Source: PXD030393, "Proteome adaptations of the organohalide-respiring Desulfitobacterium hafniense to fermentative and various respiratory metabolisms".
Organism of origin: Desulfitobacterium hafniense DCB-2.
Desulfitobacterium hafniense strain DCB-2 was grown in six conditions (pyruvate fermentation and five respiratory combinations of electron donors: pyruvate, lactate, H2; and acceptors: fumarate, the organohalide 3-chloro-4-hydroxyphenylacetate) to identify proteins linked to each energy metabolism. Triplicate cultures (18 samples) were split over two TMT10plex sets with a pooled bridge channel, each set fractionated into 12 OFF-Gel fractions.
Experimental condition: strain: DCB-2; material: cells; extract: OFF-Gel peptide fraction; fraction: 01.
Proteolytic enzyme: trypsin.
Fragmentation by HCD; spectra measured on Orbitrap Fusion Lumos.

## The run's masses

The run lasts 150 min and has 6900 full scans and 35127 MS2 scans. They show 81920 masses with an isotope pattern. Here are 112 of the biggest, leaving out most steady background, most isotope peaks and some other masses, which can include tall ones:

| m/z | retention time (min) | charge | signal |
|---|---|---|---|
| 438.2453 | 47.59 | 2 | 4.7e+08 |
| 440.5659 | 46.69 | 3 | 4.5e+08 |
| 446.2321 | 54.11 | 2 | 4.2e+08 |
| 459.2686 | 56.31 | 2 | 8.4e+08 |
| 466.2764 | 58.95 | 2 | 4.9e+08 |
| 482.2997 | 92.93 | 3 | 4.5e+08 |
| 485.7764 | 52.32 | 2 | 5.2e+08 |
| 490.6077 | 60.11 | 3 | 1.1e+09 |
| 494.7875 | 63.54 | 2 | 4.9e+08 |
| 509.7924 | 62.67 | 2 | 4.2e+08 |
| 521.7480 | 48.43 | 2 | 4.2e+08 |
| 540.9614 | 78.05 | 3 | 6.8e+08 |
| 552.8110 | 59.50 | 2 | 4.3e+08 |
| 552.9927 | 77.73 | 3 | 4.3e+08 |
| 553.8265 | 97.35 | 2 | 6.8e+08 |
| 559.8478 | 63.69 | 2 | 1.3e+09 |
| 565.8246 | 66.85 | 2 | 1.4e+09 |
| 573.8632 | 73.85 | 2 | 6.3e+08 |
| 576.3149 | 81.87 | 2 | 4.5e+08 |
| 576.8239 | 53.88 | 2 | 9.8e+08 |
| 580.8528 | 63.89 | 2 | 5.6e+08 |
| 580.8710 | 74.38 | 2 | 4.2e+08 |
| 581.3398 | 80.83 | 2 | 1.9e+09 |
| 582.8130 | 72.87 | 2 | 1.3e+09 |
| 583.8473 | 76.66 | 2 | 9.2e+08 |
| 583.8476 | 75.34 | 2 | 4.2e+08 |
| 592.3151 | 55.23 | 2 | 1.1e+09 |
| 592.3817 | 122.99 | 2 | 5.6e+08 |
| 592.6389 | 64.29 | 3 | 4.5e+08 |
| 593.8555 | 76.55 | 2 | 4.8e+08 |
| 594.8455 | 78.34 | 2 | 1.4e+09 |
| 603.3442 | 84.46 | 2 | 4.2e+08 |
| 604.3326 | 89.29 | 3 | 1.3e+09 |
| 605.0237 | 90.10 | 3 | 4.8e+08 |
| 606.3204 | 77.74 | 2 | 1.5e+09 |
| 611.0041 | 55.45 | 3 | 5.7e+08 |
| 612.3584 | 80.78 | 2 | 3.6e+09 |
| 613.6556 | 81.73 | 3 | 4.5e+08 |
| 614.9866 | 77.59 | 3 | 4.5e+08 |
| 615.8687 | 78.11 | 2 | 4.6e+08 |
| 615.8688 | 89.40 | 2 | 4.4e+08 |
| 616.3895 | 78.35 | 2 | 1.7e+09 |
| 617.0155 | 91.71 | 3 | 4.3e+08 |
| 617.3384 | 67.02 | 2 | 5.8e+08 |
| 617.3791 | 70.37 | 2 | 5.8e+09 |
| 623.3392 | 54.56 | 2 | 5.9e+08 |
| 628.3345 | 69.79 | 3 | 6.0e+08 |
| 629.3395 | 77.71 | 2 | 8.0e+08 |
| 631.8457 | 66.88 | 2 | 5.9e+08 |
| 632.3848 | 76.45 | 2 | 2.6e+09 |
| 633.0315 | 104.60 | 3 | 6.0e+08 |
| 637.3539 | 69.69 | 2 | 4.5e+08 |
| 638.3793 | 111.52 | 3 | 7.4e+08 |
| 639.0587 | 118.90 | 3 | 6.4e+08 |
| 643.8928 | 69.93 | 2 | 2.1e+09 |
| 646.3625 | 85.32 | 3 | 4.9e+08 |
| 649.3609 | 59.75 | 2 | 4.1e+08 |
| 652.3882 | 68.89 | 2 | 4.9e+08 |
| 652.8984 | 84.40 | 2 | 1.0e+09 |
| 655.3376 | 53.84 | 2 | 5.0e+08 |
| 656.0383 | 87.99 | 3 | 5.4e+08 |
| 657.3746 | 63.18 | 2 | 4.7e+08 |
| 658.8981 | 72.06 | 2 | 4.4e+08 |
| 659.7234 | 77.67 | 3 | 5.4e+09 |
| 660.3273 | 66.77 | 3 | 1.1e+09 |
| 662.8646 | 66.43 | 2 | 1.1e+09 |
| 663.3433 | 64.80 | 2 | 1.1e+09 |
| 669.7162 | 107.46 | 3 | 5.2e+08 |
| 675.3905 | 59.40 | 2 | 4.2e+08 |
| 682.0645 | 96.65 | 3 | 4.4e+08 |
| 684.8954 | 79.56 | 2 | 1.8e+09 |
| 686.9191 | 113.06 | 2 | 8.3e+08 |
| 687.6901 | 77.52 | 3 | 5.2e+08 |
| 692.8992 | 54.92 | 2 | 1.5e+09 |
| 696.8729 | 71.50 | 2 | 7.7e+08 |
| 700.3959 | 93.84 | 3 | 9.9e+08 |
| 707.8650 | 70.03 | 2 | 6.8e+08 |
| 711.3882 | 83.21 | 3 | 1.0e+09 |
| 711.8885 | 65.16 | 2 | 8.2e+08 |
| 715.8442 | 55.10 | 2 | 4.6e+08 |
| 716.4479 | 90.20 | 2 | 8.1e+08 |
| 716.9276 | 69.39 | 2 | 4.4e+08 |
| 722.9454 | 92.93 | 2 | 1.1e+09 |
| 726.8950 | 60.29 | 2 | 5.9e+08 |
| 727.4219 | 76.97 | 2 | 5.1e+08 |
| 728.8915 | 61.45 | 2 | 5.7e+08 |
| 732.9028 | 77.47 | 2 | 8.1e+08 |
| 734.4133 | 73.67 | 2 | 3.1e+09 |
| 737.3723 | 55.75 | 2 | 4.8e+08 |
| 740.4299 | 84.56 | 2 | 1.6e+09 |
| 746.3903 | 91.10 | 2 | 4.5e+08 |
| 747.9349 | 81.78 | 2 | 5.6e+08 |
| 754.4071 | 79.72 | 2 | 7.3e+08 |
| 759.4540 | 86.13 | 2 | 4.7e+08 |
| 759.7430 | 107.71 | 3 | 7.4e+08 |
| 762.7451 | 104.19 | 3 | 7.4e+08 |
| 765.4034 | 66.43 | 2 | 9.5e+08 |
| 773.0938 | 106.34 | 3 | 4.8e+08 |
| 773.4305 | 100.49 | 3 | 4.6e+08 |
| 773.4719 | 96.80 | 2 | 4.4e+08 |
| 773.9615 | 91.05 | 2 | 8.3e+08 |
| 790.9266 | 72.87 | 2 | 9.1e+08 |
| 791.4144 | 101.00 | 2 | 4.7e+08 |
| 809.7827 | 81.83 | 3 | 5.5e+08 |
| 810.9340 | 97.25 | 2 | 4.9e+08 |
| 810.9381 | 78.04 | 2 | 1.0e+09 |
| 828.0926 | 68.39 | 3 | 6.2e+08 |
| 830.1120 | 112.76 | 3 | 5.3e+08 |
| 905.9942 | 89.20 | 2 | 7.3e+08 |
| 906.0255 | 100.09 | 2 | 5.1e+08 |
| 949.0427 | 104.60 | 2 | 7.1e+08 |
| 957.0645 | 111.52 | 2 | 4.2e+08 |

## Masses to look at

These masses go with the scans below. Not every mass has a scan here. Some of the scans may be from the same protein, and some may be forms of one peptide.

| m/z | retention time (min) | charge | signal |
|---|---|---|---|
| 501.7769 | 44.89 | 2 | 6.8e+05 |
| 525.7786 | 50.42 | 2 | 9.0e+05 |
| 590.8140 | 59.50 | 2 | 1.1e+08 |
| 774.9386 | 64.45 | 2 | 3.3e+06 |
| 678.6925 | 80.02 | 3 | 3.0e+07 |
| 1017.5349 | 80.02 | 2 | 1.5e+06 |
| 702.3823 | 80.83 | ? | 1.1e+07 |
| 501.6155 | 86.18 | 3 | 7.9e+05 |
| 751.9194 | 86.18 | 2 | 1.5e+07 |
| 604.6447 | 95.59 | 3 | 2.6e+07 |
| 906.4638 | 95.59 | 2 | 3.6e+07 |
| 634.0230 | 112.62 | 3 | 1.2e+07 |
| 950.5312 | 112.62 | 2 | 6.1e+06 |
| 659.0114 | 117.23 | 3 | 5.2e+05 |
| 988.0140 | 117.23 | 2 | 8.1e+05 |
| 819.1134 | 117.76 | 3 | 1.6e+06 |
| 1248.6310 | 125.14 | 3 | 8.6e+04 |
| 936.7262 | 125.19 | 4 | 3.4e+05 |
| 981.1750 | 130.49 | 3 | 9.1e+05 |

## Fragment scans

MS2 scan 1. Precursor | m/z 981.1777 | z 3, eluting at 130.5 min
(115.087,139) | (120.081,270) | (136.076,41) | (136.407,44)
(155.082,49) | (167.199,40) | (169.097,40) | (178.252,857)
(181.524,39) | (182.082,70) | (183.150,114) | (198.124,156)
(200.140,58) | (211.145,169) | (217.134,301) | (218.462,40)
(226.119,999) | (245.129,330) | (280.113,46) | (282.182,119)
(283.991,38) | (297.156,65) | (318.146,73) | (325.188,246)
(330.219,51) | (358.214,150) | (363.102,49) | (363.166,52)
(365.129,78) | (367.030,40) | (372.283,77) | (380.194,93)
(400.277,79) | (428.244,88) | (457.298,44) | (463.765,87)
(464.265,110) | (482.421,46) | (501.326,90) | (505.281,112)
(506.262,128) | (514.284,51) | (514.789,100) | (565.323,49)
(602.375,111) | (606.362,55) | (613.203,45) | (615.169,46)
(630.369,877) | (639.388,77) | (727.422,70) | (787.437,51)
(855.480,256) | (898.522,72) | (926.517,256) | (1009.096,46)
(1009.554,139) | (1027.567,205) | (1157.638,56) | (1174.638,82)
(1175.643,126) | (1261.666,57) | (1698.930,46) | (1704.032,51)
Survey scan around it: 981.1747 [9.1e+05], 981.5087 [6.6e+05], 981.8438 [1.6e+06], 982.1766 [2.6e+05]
Assignment: (tmt)-GITEPQATFSTC(cam)FGAPFLPLAPQVY
ID confidence: 99%
Not ruled out: none found
From: Phosphoenolpyruvate carboxykinase (ATP) (pckA, B8FZX0)
Annotated peaks:
  182.082 y1
  506.262 y4
  787.437 y7
  400.277 b2
  501.326 b3
  630.369 b4
  727.422 b5
  855.480 b6
  926.517 b7
  1027.567 b8
  1174.638 b9
  1261.666 b10
  1009.554 b8-H2O
  372.283 a2
  602.375 a4
  898.522 a7
  226.119 int GAP
  282.182 int PLA
  297.156 int PQA
  325.188 int PQV
  358.214 int PFL
  365.129 int C(cam)FG
  606.362 int PLAPQV
  639.388 int PFLPLA
  120.081 Imm-F
  136.076 Imm-Y

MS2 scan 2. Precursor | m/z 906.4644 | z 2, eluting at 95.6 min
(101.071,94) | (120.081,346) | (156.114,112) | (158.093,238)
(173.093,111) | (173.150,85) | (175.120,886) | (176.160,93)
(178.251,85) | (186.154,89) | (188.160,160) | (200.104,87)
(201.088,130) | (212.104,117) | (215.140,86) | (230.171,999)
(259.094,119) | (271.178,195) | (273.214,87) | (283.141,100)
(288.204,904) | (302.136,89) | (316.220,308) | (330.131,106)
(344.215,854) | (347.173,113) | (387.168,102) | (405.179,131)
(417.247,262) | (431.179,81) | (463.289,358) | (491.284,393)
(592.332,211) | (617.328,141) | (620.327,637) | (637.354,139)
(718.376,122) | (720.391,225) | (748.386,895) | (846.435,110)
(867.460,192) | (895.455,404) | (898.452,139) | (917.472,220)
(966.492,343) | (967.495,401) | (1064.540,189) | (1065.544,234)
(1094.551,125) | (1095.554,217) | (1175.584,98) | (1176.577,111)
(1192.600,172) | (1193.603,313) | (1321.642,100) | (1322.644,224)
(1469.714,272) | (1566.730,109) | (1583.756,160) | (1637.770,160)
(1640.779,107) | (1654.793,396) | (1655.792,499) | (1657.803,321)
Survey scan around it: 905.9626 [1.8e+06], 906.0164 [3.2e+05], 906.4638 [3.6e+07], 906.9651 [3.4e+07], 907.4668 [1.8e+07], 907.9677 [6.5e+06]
Assignment: (tmt)-NFEQFAQTAEEIR
ID confidence: 99%
Not ruled out: none found
From: Phosphoenolpyruvate carboxykinase (ATP) (pckA, B8FZX0)
Annotated peaks:
  175.120 y1
  288.204 y2
  417.247 y3
  617.328 y5
  718.376 y6
  846.435 y7
  917.472 y8
  1064.540 y9
  1192.600 y10
  1321.642 y11
  344.215 b1
  491.284 b2
  620.327 b3
  748.386 b4
  895.455 b5
  966.492 b6
  1094.551 b7
  158.093 y1-NH3
  271.178 y2-NH3
  1175.584 y10-NH3
  316.220 a1
  463.289 a2
  592.332 a3
  720.391 a4
  867.460 a5
  173.093 int TA
  200.104 int AQ
  201.088 int AE
  259.094 int EE
  302.136 int TAE
  330.131 int AEE
  347.173 int QFA
  387.168 int FEQ-H2O
  405.179 int FEQ
  431.179 int TAEE
  101.071 Imm-Q
  120.081 Imm-F
  230.171 cleaved tag
  967.495 b6 isotope
  1065.544 y9 isotope

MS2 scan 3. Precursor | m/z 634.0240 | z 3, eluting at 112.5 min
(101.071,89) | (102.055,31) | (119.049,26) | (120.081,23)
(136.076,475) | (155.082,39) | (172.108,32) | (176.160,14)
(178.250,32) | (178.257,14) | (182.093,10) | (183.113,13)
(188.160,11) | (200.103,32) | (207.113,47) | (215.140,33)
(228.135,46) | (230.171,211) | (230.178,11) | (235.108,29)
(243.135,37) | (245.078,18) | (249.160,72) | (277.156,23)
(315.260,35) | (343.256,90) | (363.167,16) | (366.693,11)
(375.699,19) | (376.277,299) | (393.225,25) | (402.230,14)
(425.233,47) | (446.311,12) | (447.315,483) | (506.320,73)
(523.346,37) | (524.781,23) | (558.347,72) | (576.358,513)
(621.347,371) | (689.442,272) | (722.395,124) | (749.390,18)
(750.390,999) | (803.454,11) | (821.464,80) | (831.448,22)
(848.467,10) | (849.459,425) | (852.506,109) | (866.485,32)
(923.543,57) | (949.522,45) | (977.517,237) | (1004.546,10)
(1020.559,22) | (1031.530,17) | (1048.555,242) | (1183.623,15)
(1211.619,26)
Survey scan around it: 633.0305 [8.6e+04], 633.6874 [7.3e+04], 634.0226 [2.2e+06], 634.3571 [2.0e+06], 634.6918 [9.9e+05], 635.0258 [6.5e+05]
Assignment: (tmt)-LYDEVQAYLEAK(tmt)
ID confidence: 99%
Not ruled out: none found
From: Phosphoenolpyruvate carboxykinase (ATP) (pckA, B8FZX0)
Annotated peaks:
  376.277 y1
  447.315 y2
  576.358 y3
  689.442 y4
  852.506 y5
  923.543 y6
  343.256 b1
  506.320 b2
  621.347 b3
  750.390 b4
  849.459 b5
  977.517 b6
  1048.555 b7
  1211.619 b8
  558.347 y3-H2O
  831.448 b5-H2O
  1031.530 b7-NH3
  315.260 a1
  722.395 a4
  821.464 a5
  949.522 a6
  1020.559 a7
  1183.623 a8
  172.108 int QA-CO
  200.103 int QA
  207.113 int AY-CO
  215.140 int LE-CO
  228.135 int VQ
  235.108 int AY
  243.135 int LE
  245.078 int DE
  249.160 int YL-CO
  277.156 int YL
  363.167 int QAY
  101.071 Imm-Q
  102.055 Imm-E
  136.076 Imm-Y
  230.171 cleaved tag

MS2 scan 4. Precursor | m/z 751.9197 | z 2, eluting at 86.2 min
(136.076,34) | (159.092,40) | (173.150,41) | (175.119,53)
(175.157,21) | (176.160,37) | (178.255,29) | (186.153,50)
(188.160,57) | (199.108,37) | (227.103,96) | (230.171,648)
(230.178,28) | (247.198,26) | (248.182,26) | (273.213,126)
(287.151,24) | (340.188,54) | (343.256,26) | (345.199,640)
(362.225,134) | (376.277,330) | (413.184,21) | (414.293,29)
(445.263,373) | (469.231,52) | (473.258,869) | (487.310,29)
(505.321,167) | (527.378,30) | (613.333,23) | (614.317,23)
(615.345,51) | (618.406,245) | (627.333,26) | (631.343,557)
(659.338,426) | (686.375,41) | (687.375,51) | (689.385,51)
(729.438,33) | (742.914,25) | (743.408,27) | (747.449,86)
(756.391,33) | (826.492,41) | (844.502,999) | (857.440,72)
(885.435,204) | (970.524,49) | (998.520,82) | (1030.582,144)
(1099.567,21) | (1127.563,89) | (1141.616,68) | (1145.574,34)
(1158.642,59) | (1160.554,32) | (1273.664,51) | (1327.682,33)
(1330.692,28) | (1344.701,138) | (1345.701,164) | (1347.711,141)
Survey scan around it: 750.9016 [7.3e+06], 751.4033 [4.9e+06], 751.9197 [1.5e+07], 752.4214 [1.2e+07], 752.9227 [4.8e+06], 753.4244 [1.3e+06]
Assignment: (tmt)-DQWPELEK(tmt)
ID confidence: 99%
Not ruled out: none found
From: Iron-sulfur cluster binding protein (Dhaf_3260, B8G1M6)
Annotated peaks:
  376.277 y1
  505.321 y2
  618.406 y3
  747.449 y4
  844.502 y5
  1030.582 y6
  1158.642 y7
  345.199 b1
  473.258 b2
  659.338 b3
  756.391 b4
  885.435 b5
  998.520 b6
  1127.563 b7
  487.310 y2-H2O
  729.438 y4-H2O
  826.492 y5-H2O
  1141.616 y7-NH3
  445.263 a2
  631.343 a3
  857.440 a5
  970.524 a6
  1099.567 a7
  742.914 precursor-H2O++
  743.408 precursor-NH3++
  199.108 int PE-CO
  227.103 int PE
  340.188 int PEL
  413.184 int WPE
  469.231 int PELE
  159.092 Imm-W
  230.171 cleaved tag

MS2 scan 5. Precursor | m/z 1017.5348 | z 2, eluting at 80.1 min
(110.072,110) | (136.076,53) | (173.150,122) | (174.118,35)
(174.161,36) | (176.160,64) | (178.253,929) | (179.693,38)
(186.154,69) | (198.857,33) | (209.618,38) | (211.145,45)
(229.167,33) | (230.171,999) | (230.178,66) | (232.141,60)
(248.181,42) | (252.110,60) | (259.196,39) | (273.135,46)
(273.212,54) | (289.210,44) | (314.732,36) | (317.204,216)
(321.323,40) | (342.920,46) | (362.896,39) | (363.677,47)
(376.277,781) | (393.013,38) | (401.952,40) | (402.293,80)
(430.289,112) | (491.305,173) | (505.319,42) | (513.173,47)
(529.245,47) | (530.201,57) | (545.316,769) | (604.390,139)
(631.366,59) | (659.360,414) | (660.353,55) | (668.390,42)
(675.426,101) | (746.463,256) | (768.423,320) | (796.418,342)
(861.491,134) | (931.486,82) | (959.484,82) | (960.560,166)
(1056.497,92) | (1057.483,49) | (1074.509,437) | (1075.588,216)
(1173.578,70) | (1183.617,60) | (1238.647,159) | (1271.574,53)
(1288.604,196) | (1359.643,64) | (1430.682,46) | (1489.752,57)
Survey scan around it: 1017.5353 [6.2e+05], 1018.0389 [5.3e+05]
Assignment: (tmt)-SLDNHYDVDAALDK(tmt)
ID confidence: 99%
Not ruled out: none found
From: Iron-sulfur cluster binding protein (Dhaf_3260, B8G1M6)
Annotated peaks:
  376.277 y1
  491.305 y2
  604.390 y3
  675.426 y4
  746.463 y5
  861.491 y6
  960.560 y7
  1075.588 y8
  1238.647 y9
  1489.752 y11
  317.204 b1
  430.289 b2
  545.316 b3
  659.360 b4
  796.418 b5
  959.484 b6
  1074.509 b7
  1173.578 b8
  1288.604 b9
  1359.643 b10
  1430.682 b11
  1056.497 b7-H2O
  1057.483 b7-NH3
  529.245 b7-NH3++
  1271.574 b9-NH3
  289.210 a1
  402.293 a2
  631.366 a4
  768.423 a5
  931.486 a6
  252.110 int NH
  530.201 int DNHY
  110.072 Imm-H
  136.076 Imm-Y
  230.171 cleaved tag

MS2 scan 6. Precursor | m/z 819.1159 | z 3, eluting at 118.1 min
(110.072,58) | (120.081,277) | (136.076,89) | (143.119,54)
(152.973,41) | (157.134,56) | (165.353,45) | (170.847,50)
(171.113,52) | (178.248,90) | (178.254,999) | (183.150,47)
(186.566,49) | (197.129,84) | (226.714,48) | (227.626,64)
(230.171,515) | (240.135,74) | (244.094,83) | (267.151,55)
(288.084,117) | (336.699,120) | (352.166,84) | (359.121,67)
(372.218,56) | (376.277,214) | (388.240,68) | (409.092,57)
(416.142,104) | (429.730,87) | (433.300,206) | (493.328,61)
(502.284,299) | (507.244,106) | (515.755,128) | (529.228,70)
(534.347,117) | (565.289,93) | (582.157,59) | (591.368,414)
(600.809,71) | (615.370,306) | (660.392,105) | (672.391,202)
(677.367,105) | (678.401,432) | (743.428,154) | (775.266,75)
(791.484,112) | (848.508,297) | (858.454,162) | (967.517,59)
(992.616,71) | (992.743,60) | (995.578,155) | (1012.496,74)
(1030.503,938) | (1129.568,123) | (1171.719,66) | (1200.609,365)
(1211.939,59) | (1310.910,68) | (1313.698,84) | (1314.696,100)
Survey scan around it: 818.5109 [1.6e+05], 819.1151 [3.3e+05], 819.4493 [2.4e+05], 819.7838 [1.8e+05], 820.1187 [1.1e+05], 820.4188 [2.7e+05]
Assignment: (tmt)-SANIGADGDVALFFGLSGTGK(tmt)
ID confidence: 99%
Not ruled out: none found
From: Phosphoenolpyruvate carboxykinase (ATP) (pckA, B8FZX0)
Annotated peaks:
  376.277 y1
  433.300 y2
  534.347 y3
  591.368 y4
  678.401 y5
  791.484 y6
  848.508 y7
  995.578 y8
  388.240 b2
  502.284 b3
  615.370 b4
  672.391 b5
  743.428 b6
  858.454 b7
  1030.503 b9
  1129.568 b10
  1200.609 b11
  1313.698 b12
  660.392 y5-H2O
  1012.496 b9-H2O
  143.119 int IG-CO
  171.113 int IG
  244.094 int GAD
  288.084 int DGD
  352.166 int FFG
  359.121 int ADGD
  120.081 Imm-F
  230.171 cleaved tag
  1314.696 b12 isotope

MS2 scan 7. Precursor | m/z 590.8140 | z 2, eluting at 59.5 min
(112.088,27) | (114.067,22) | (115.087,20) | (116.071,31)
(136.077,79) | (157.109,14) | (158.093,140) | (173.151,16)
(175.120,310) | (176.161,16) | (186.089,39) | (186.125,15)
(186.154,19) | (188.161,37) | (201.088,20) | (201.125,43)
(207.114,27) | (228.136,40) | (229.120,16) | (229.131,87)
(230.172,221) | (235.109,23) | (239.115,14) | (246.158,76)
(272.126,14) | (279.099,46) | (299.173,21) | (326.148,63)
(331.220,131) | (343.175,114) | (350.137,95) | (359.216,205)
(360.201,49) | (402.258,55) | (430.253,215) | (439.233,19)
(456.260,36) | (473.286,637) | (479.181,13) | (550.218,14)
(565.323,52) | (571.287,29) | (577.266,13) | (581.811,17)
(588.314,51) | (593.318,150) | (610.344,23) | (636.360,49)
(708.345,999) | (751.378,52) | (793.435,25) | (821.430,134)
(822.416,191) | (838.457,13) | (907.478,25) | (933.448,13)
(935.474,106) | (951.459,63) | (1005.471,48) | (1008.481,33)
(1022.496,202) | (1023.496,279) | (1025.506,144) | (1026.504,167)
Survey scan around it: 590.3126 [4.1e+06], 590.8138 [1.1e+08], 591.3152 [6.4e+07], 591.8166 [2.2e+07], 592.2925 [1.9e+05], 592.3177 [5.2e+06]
Assignment: (tmt)-EAYDINAR
ID confidence: 99%
Not ruled out: none found
From: Phosphoenolpyruvate carboxykinase (ATP) (pckA, B8FZX0)
Annotated peaks:
  175.120 y1
  246.158 y2
  360.201 y3
  473.286 y4
  588.314 y5
  751.378 y6
  822.416 y7
  359.216 b1
  430.253 b2
  593.318 b3
  708.345 b4
  821.430 b5
  935.474 b6
  157.109 y1-H2O
  158.093 y1-NH3
  229.131 y2-NH3
  343.175 y3-NH3
  456.260 y4-NH3
  571.287 y5-NH3
  331.220 a1
  402.258 a2
  565.323 a3
  793.435 a5
  907.478 a6
  581.811 precursor-H2O++
  186.089 int NA
  201.125 int DI-CO
  207.114 int AY-CO
  228.136 int IN
  229.120 int DI
  235.109 int AY
  279.099 int YD
  299.173 int INA
  350.137 int AYD
  112.088 Imm-R-NH3
  136.077 Imm-Y
  230.172 cleaved tag

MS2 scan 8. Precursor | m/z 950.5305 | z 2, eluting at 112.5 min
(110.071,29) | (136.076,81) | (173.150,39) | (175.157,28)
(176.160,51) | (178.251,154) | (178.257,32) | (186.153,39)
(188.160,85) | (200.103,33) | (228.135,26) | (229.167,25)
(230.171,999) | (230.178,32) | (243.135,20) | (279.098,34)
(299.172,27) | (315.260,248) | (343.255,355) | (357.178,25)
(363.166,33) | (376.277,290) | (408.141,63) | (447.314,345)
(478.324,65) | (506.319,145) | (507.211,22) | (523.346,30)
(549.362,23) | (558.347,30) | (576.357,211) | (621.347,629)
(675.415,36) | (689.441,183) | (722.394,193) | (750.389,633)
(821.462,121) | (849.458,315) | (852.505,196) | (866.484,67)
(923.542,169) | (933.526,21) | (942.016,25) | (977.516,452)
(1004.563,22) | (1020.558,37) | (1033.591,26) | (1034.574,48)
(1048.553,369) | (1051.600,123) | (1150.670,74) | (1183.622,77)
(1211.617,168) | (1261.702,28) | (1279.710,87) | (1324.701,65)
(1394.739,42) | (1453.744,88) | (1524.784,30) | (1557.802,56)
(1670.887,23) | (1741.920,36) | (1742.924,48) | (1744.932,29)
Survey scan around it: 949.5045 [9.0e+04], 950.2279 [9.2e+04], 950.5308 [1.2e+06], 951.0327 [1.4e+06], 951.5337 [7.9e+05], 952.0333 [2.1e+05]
The same neutral mass as scan 3, at another charge and at about the same time. Shared peaks include scan 3's b7, b8, y1, y2, y3, y4, y5 and y6.
Assignment: (tmt)-LYDEVQAYLEAK(tmt)
ID confidence: 99%
Not ruled out: none found
From: Phosphoenolpyruvate carboxykinase (ATP) (pckA, B8FZX0)
Annotated peaks:
  376.277 y1
  447.314 y2
  576.357 y3
  689.441 y4
  852.505 y5
  923.542 y6
  1051.600 y7
  1150.670 y8
  1279.710 y9
  1394.739 y10
  1557.802 y11
  343.255 b1
  506.319 b2
  621.347 b3
  750.389 b4
  849.458 b5
  977.516 b6
  1048.553 b7
  1211.617 b8
  1324.701 b9
  1453.744 b10
  1524.784 b11
  558.347 y3-H2O
  1033.591 y7-H2O
  1034.574 y7-NH3
  1261.702 y9-H2O
  315.260 a1
  478.324 a2
  722.394 a4
  821.462 a5
  1020.558 a7
  1183.622 a8
  942.016 precursor-NH3++
  200.103 int QA
  228.135 int VQ
  243.135 int LE
  279.098 int YD
  299.172 int VQA
  357.178 int EVQ
  363.166 int QAY
  408.141 int YDE
  507.211 int YDEV
  136.076 Imm-Y
  230.171 cleaved tag

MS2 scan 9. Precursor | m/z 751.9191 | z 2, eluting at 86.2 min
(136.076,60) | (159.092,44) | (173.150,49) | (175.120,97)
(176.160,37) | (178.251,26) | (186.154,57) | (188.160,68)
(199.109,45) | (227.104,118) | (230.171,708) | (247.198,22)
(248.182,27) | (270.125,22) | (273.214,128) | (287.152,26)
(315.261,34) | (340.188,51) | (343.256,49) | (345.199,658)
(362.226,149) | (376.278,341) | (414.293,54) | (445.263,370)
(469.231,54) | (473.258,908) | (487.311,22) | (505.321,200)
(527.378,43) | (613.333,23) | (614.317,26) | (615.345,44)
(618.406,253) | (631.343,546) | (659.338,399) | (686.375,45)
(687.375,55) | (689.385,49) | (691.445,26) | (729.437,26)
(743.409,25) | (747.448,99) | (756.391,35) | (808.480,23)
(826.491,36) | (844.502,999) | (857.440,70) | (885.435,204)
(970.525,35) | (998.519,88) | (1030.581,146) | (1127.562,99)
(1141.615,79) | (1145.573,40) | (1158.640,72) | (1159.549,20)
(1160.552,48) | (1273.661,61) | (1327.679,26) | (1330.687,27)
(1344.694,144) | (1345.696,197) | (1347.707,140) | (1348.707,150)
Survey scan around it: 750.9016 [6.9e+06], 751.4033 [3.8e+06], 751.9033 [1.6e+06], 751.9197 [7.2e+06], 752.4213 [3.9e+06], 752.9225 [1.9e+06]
Same precursor as scan 4 and at about the same time. Shared peaks include that scan's b7, y1, y2, y3, y4, y5, y6 and y7.
Assignment: (tmt)-DQWPELEK(tmt)
ID confidence: 99%
Not ruled out: none found
From: Iron-sulfur cluster binding protein (Dhaf_3260, B8G1M6)
Annotated peaks:
  376.278 y1
  505.321 y2
  618.406 y3
  747.448 y4
  844.502 y5
  1030.581 y6
  1158.640 y7
  345.199 b1
  473.258 b2
  659.338 b3
  756.391 b4
  885.435 b5
  998.519 b6
  1127.562 b7
  487.311 y2-H2O
  729.437 y4-H2O
  826.491 y5-H2O
  1141.615 y7-NH3
  445.263 a2
  631.343 a3
  857.440 a5
  970.525 a6
  743.409 precursor-NH3++
  199.109 int PE-CO
  227.104 int PE
  340.188 int PEL
  469.231 int PELE
  159.092 Imm-W
  230.171 cleaved tag

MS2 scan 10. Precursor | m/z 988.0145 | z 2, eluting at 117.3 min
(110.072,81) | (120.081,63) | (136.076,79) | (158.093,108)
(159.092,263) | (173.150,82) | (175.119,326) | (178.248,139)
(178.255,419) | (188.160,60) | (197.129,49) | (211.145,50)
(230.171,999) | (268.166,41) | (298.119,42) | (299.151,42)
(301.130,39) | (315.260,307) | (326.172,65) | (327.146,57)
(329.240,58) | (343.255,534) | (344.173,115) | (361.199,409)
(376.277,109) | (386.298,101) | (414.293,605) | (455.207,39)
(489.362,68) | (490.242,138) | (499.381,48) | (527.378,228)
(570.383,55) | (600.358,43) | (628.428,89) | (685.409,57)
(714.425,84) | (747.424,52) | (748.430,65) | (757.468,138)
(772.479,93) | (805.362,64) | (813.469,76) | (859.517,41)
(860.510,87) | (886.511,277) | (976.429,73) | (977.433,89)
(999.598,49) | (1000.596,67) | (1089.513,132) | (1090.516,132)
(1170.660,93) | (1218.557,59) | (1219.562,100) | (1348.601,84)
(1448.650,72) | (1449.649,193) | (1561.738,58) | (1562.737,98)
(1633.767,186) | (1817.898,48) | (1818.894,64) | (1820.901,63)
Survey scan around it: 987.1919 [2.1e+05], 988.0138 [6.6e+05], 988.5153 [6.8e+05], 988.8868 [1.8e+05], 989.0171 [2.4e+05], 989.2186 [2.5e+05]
Assignment: (tmt)-LAITEELGNWEEWR
ID confidence: 99%
Not ruled out: none found
From: Iron-sulfur cluster binding protein (Dhaf_3260, B8G1M6)
Annotated peaks:
  175.119 y1
  361.199 y2
  490.242 y3
  805.362 y5
  976.429 y7
  1089.513 y8
  1218.557 y9
  1448.650 y11
  1561.738 y12
  343.255 b1
  414.293 b2
  527.378 b3
  628.428 b4
  757.468 b5
  886.511 b6
  999.598 b7
  1170.660 b9
  158.093 y1-NH3
  344.173 y2-NH3
  315.260 a1
  386.298 a2
  499.381 a3
  301.130 int NW
  159.092 Imm-W
  230.171 cleaved tag
  977.433 y7 isotope
  1090.516 y8 isotope
  1562.737 y12 isotope

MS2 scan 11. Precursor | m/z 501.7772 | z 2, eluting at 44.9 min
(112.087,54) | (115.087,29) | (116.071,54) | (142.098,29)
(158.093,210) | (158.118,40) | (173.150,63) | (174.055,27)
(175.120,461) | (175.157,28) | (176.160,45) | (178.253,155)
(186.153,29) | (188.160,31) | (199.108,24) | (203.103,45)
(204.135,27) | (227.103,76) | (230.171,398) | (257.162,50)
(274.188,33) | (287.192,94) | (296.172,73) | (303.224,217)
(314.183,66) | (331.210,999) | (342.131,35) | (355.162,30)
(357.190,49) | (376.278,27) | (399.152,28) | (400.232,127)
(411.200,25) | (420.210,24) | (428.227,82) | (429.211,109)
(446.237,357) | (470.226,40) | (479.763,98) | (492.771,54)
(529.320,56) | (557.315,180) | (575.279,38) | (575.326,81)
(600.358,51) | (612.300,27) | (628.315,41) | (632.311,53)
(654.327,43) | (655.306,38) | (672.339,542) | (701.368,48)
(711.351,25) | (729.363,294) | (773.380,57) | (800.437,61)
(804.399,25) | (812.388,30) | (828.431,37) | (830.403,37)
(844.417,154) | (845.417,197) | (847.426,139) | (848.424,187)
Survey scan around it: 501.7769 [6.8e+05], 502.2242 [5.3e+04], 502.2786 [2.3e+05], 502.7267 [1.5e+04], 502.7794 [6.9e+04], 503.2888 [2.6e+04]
Assignment: (tmt)-TPEDGVR
ID confidence: 99%
Not ruled out: none found
From: Iron-sulfur cluster binding protein (Dhaf_3260, B8G1M6)
Annotated peaks:
  175.120 y1
  274.188 y2
  331.210 y3
  446.237 y4
  575.279 y5
  557.315 b3
  672.339 b4
  729.363 b5
  828.431 b6
  158.093 y1-NH3
  257.162 y2-NH3
  314.183 y3-NH3
  428.227 y4-H2O
  429.211 y4-NH3
  655.306 y6-NH3
  654.327 b4-H2O
  711.351 b5-H2O
  303.224 a1
  529.320 a3
  701.368 a5
  800.437 a6
  492.771 precursor-H2O++
  199.108 int PE-CO
  227.103 int PE
  342.131 int PED
  399.152 int PEDG
  112.087 Imm-R-NH3
  230.171 cleaved tag

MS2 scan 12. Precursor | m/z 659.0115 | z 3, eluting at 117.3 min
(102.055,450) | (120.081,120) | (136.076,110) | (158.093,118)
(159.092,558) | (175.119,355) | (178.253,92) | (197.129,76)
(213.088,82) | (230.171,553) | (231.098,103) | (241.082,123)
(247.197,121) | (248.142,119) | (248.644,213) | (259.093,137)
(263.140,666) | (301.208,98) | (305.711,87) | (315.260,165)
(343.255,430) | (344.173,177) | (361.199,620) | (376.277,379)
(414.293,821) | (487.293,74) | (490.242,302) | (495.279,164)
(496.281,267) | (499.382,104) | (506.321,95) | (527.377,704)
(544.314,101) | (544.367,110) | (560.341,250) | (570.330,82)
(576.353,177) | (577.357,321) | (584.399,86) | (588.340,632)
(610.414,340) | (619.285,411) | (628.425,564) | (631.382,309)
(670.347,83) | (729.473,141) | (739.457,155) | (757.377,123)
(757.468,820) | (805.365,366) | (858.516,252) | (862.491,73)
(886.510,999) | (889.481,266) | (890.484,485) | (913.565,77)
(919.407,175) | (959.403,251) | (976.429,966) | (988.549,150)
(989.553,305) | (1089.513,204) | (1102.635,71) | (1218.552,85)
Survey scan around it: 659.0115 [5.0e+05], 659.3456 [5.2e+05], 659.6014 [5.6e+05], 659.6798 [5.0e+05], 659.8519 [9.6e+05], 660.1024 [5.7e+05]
The same neutral mass as scan 10, in a different charge state and at about the same time. Recurring here: scan 10's b6, y1, y2, y3, y5, y7, y8 and y9.
Assignment: (tmt)-LAITEELGNWEEWR
ID confidence: 99%
Not ruled out: none found
From: Iron-sulfur cluster binding protein (Dhaf_3260, B8G1M6)
Annotated peaks:
  175.119 y1
  361.199 y2
  490.242 y3
  619.285 y4
  805.365 y5
  919.407 y6
  976.429 y7
  1089.513 y8
  1218.552 y9
  343.255 b1
  414.293 b2
  527.377 b3
  628.425 b4
  757.468 b5
  886.510 b6
  158.093 y1-NH3
  344.173 y2-NH3
  959.403 y7-NH3
  610.414 b4-H2O
  739.457 b5-H2O
  315.260 a1
  499.382 a3
  729.473 a5
  858.516 a6
  213.088 int TE-H2O
  231.098 int TE
  241.082 int EE-H2O
  259.093 int EE
  102.055 Imm-E
  159.092 Imm-W
  230.171 cleaved tag

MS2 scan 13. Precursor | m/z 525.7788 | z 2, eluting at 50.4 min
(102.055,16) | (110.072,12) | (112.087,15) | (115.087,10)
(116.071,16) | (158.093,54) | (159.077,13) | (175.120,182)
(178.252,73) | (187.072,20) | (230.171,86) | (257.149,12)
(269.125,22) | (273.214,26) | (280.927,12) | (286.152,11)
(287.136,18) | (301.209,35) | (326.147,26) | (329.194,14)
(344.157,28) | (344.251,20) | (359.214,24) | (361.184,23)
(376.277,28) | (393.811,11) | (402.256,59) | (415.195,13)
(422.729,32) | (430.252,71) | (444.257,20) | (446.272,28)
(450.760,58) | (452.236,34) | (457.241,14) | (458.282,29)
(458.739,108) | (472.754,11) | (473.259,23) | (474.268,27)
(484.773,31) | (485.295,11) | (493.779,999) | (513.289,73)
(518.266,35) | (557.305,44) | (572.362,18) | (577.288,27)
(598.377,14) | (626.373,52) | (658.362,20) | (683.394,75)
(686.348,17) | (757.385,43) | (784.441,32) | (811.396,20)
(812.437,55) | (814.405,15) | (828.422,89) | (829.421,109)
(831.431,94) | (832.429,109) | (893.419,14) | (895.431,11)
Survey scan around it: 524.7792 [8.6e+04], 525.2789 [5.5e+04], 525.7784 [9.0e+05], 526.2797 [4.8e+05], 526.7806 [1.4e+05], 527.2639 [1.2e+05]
Assignment: (tmt)-AEM(ox)LGER
ID confidence: 99%
Not ruled out: none found
From: Phosphoenolpyruvate carboxykinase (ATP) (pckA, B8FZX0)
Annotated peaks:
  175.120 y1
  361.184 y3
  474.268 y4
  301.209 b1
  430.252 b2
  577.288 b3
  158.093 y1-NH3
  286.152 y2-H2O
  287.136 y2-NH3
  344.157 y3-NH3
  457.241 y4-NH3
  557.305 y5-CH4SO
  686.348 y6-CH4SO
  513.289 b3-CH4SO
  626.373 b4-CH4SO
  683.394 b5-CH4SO
  812.437 b6-CH4SO
  273.214 a1
  402.256 a2
  493.779 precursor-CH4SO++
  102.055 Imm-E
  112.087 Imm-R-NH3
  230.171 cleaved tag

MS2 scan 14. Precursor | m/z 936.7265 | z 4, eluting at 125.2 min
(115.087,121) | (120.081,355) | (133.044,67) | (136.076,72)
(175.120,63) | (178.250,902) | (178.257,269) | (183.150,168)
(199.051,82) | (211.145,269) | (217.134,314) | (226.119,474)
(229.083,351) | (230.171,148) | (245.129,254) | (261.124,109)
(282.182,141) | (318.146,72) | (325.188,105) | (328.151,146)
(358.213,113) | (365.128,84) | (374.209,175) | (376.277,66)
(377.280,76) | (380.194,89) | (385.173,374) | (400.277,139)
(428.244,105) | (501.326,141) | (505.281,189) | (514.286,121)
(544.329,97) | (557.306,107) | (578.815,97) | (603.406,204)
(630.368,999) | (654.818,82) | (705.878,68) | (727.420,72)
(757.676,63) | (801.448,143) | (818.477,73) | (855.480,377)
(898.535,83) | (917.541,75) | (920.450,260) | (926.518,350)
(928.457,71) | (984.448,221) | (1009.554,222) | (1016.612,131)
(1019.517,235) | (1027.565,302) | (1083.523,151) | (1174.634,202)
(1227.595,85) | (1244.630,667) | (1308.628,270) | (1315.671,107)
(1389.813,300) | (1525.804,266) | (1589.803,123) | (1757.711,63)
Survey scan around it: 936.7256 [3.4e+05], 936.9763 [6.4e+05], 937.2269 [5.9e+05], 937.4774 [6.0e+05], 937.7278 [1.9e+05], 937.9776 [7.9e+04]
Compared with scan 1, this peptide measures about 802.37 Da heavier. Recurring here: that scan's b2, b3, b4, b5, b6, b7, b8 and b9. Moved by the same mass: scan 1's y1 to 984.448 (y8 here), y4 to 1308.628 (y11 here), y7 to 1589.803 (y14 here).
Assignment: (tmt)-GITEPQATFSTC(cam)FGAPFLPLAPQVYAEM(ox)LGER
ID confidence: 90%
Not ruled out: none found
From: Phosphoenolpyruvate carboxykinase (ATP) (pckA, B8FZX0)
Annotated peaks:
  175.120 y1
  984.448 y8
  1083.523 y9
  1308.628 y11
  654.818 y11++
  1589.803 y14
  400.277 b2
  501.326 b3
  630.368 b4
  727.420 b5
  855.480 b6
  926.518 b7
  1027.565 b8
  1174.634 b9
  557.306 y5-CH4SO
  920.450 y8-CH4SO
  1019.517 y9-CH4SO
  1315.671 y12-CH4SO
  1525.804 y14-CH4SO
  1009.554 b8-H2O
  1244.630 b10-NH3
  226.119 int GAP
  282.182 int PLA
  325.188 int PQV
  328.151 int TEP
  358.213 int PFL
  365.128 int C(cam)FG
  120.081 Imm-F
  133.044 Imm-C(cam)
  136.076 Imm-Y
  230.171 cleaved tag

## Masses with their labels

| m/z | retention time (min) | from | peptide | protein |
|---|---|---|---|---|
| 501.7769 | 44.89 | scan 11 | (tmt)-TPEDGVR | Iron-sulfur cluster binding protein (B8G1M6) |
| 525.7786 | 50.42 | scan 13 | (tmt)-AEM(ox)LGER | pckA |
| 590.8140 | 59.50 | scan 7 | (tmt)-EAYDINAR | pckA |
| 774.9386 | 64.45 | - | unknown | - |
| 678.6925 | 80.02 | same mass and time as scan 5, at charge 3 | (tmt)-SLDNHYDVDAALDK(tmt) | Iron-sulfur cluster binding protein (B8G1M6) |
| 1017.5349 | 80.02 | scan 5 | (tmt)-SLDNHYDVDAALDK(tmt) | Iron-sulfur cluster binding protein (B8G1M6) |
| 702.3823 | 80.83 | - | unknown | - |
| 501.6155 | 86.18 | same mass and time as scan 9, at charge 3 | (tmt)-DQWPELEK(tmt) | Iron-sulfur cluster binding protein (B8G1M6) |
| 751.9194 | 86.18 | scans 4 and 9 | (tmt)-DQWPELEK(tmt) | Iron-sulfur cluster binding protein (B8G1M6) |
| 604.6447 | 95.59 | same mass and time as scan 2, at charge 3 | (tmt)-NFEQFAQTAEEIR | pckA |
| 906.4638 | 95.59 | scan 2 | (tmt)-NFEQFAQTAEEIR | pckA |
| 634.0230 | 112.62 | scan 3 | (tmt)-LYDEVQAYLEAK(tmt) | pckA |
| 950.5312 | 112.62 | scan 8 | (tmt)-LYDEVQAYLEAK(tmt) | pckA |
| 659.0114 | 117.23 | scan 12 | (tmt)-LAITEELGNWEEWR | Iron-sulfur cluster binding protein (B8G1M6) |
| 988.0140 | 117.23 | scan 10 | (tmt)-LAITEELGNWEEWR | Iron-sulfur cluster binding protein (B8G1M6) |
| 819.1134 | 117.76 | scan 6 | (tmt)-SANIGADGDVALFFGLSGTGK(tmt) | pckA |
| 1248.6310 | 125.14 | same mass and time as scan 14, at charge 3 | (tmt)-GITEPQATFSTC(cam)FGAPFLPLAPQVYAEM(ox)LGER | pckA |
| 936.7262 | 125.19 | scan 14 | (tmt)-GITEPQATFSTC(cam)FGAPFLPLAPQVYAEM(ox)LGER | pckA |
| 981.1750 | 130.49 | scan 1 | (tmt)-GITEPQATFSTC(cam)FGAPFLPLAPQVY | pckA |

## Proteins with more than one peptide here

- Scans 1, 2, 3, 6, 7, 8, 13 and 14: 7 peptides of Phosphoenolpyruvate carboxykinase (ATP) (pckA, B8FZX0). These scans cover residues 76-87, 205-225, 368-399, 479-486 and 495-507 of its 513 residues.
- Scans 4, 5, 9, 10, 11 and 12: 4 peptides of Iron-sulfur cluster binding protein (Dhaf_3260, B8G1M6). These scans cover residues 2-15, 38-51, 88-94 and 463-470 of its 480 residues.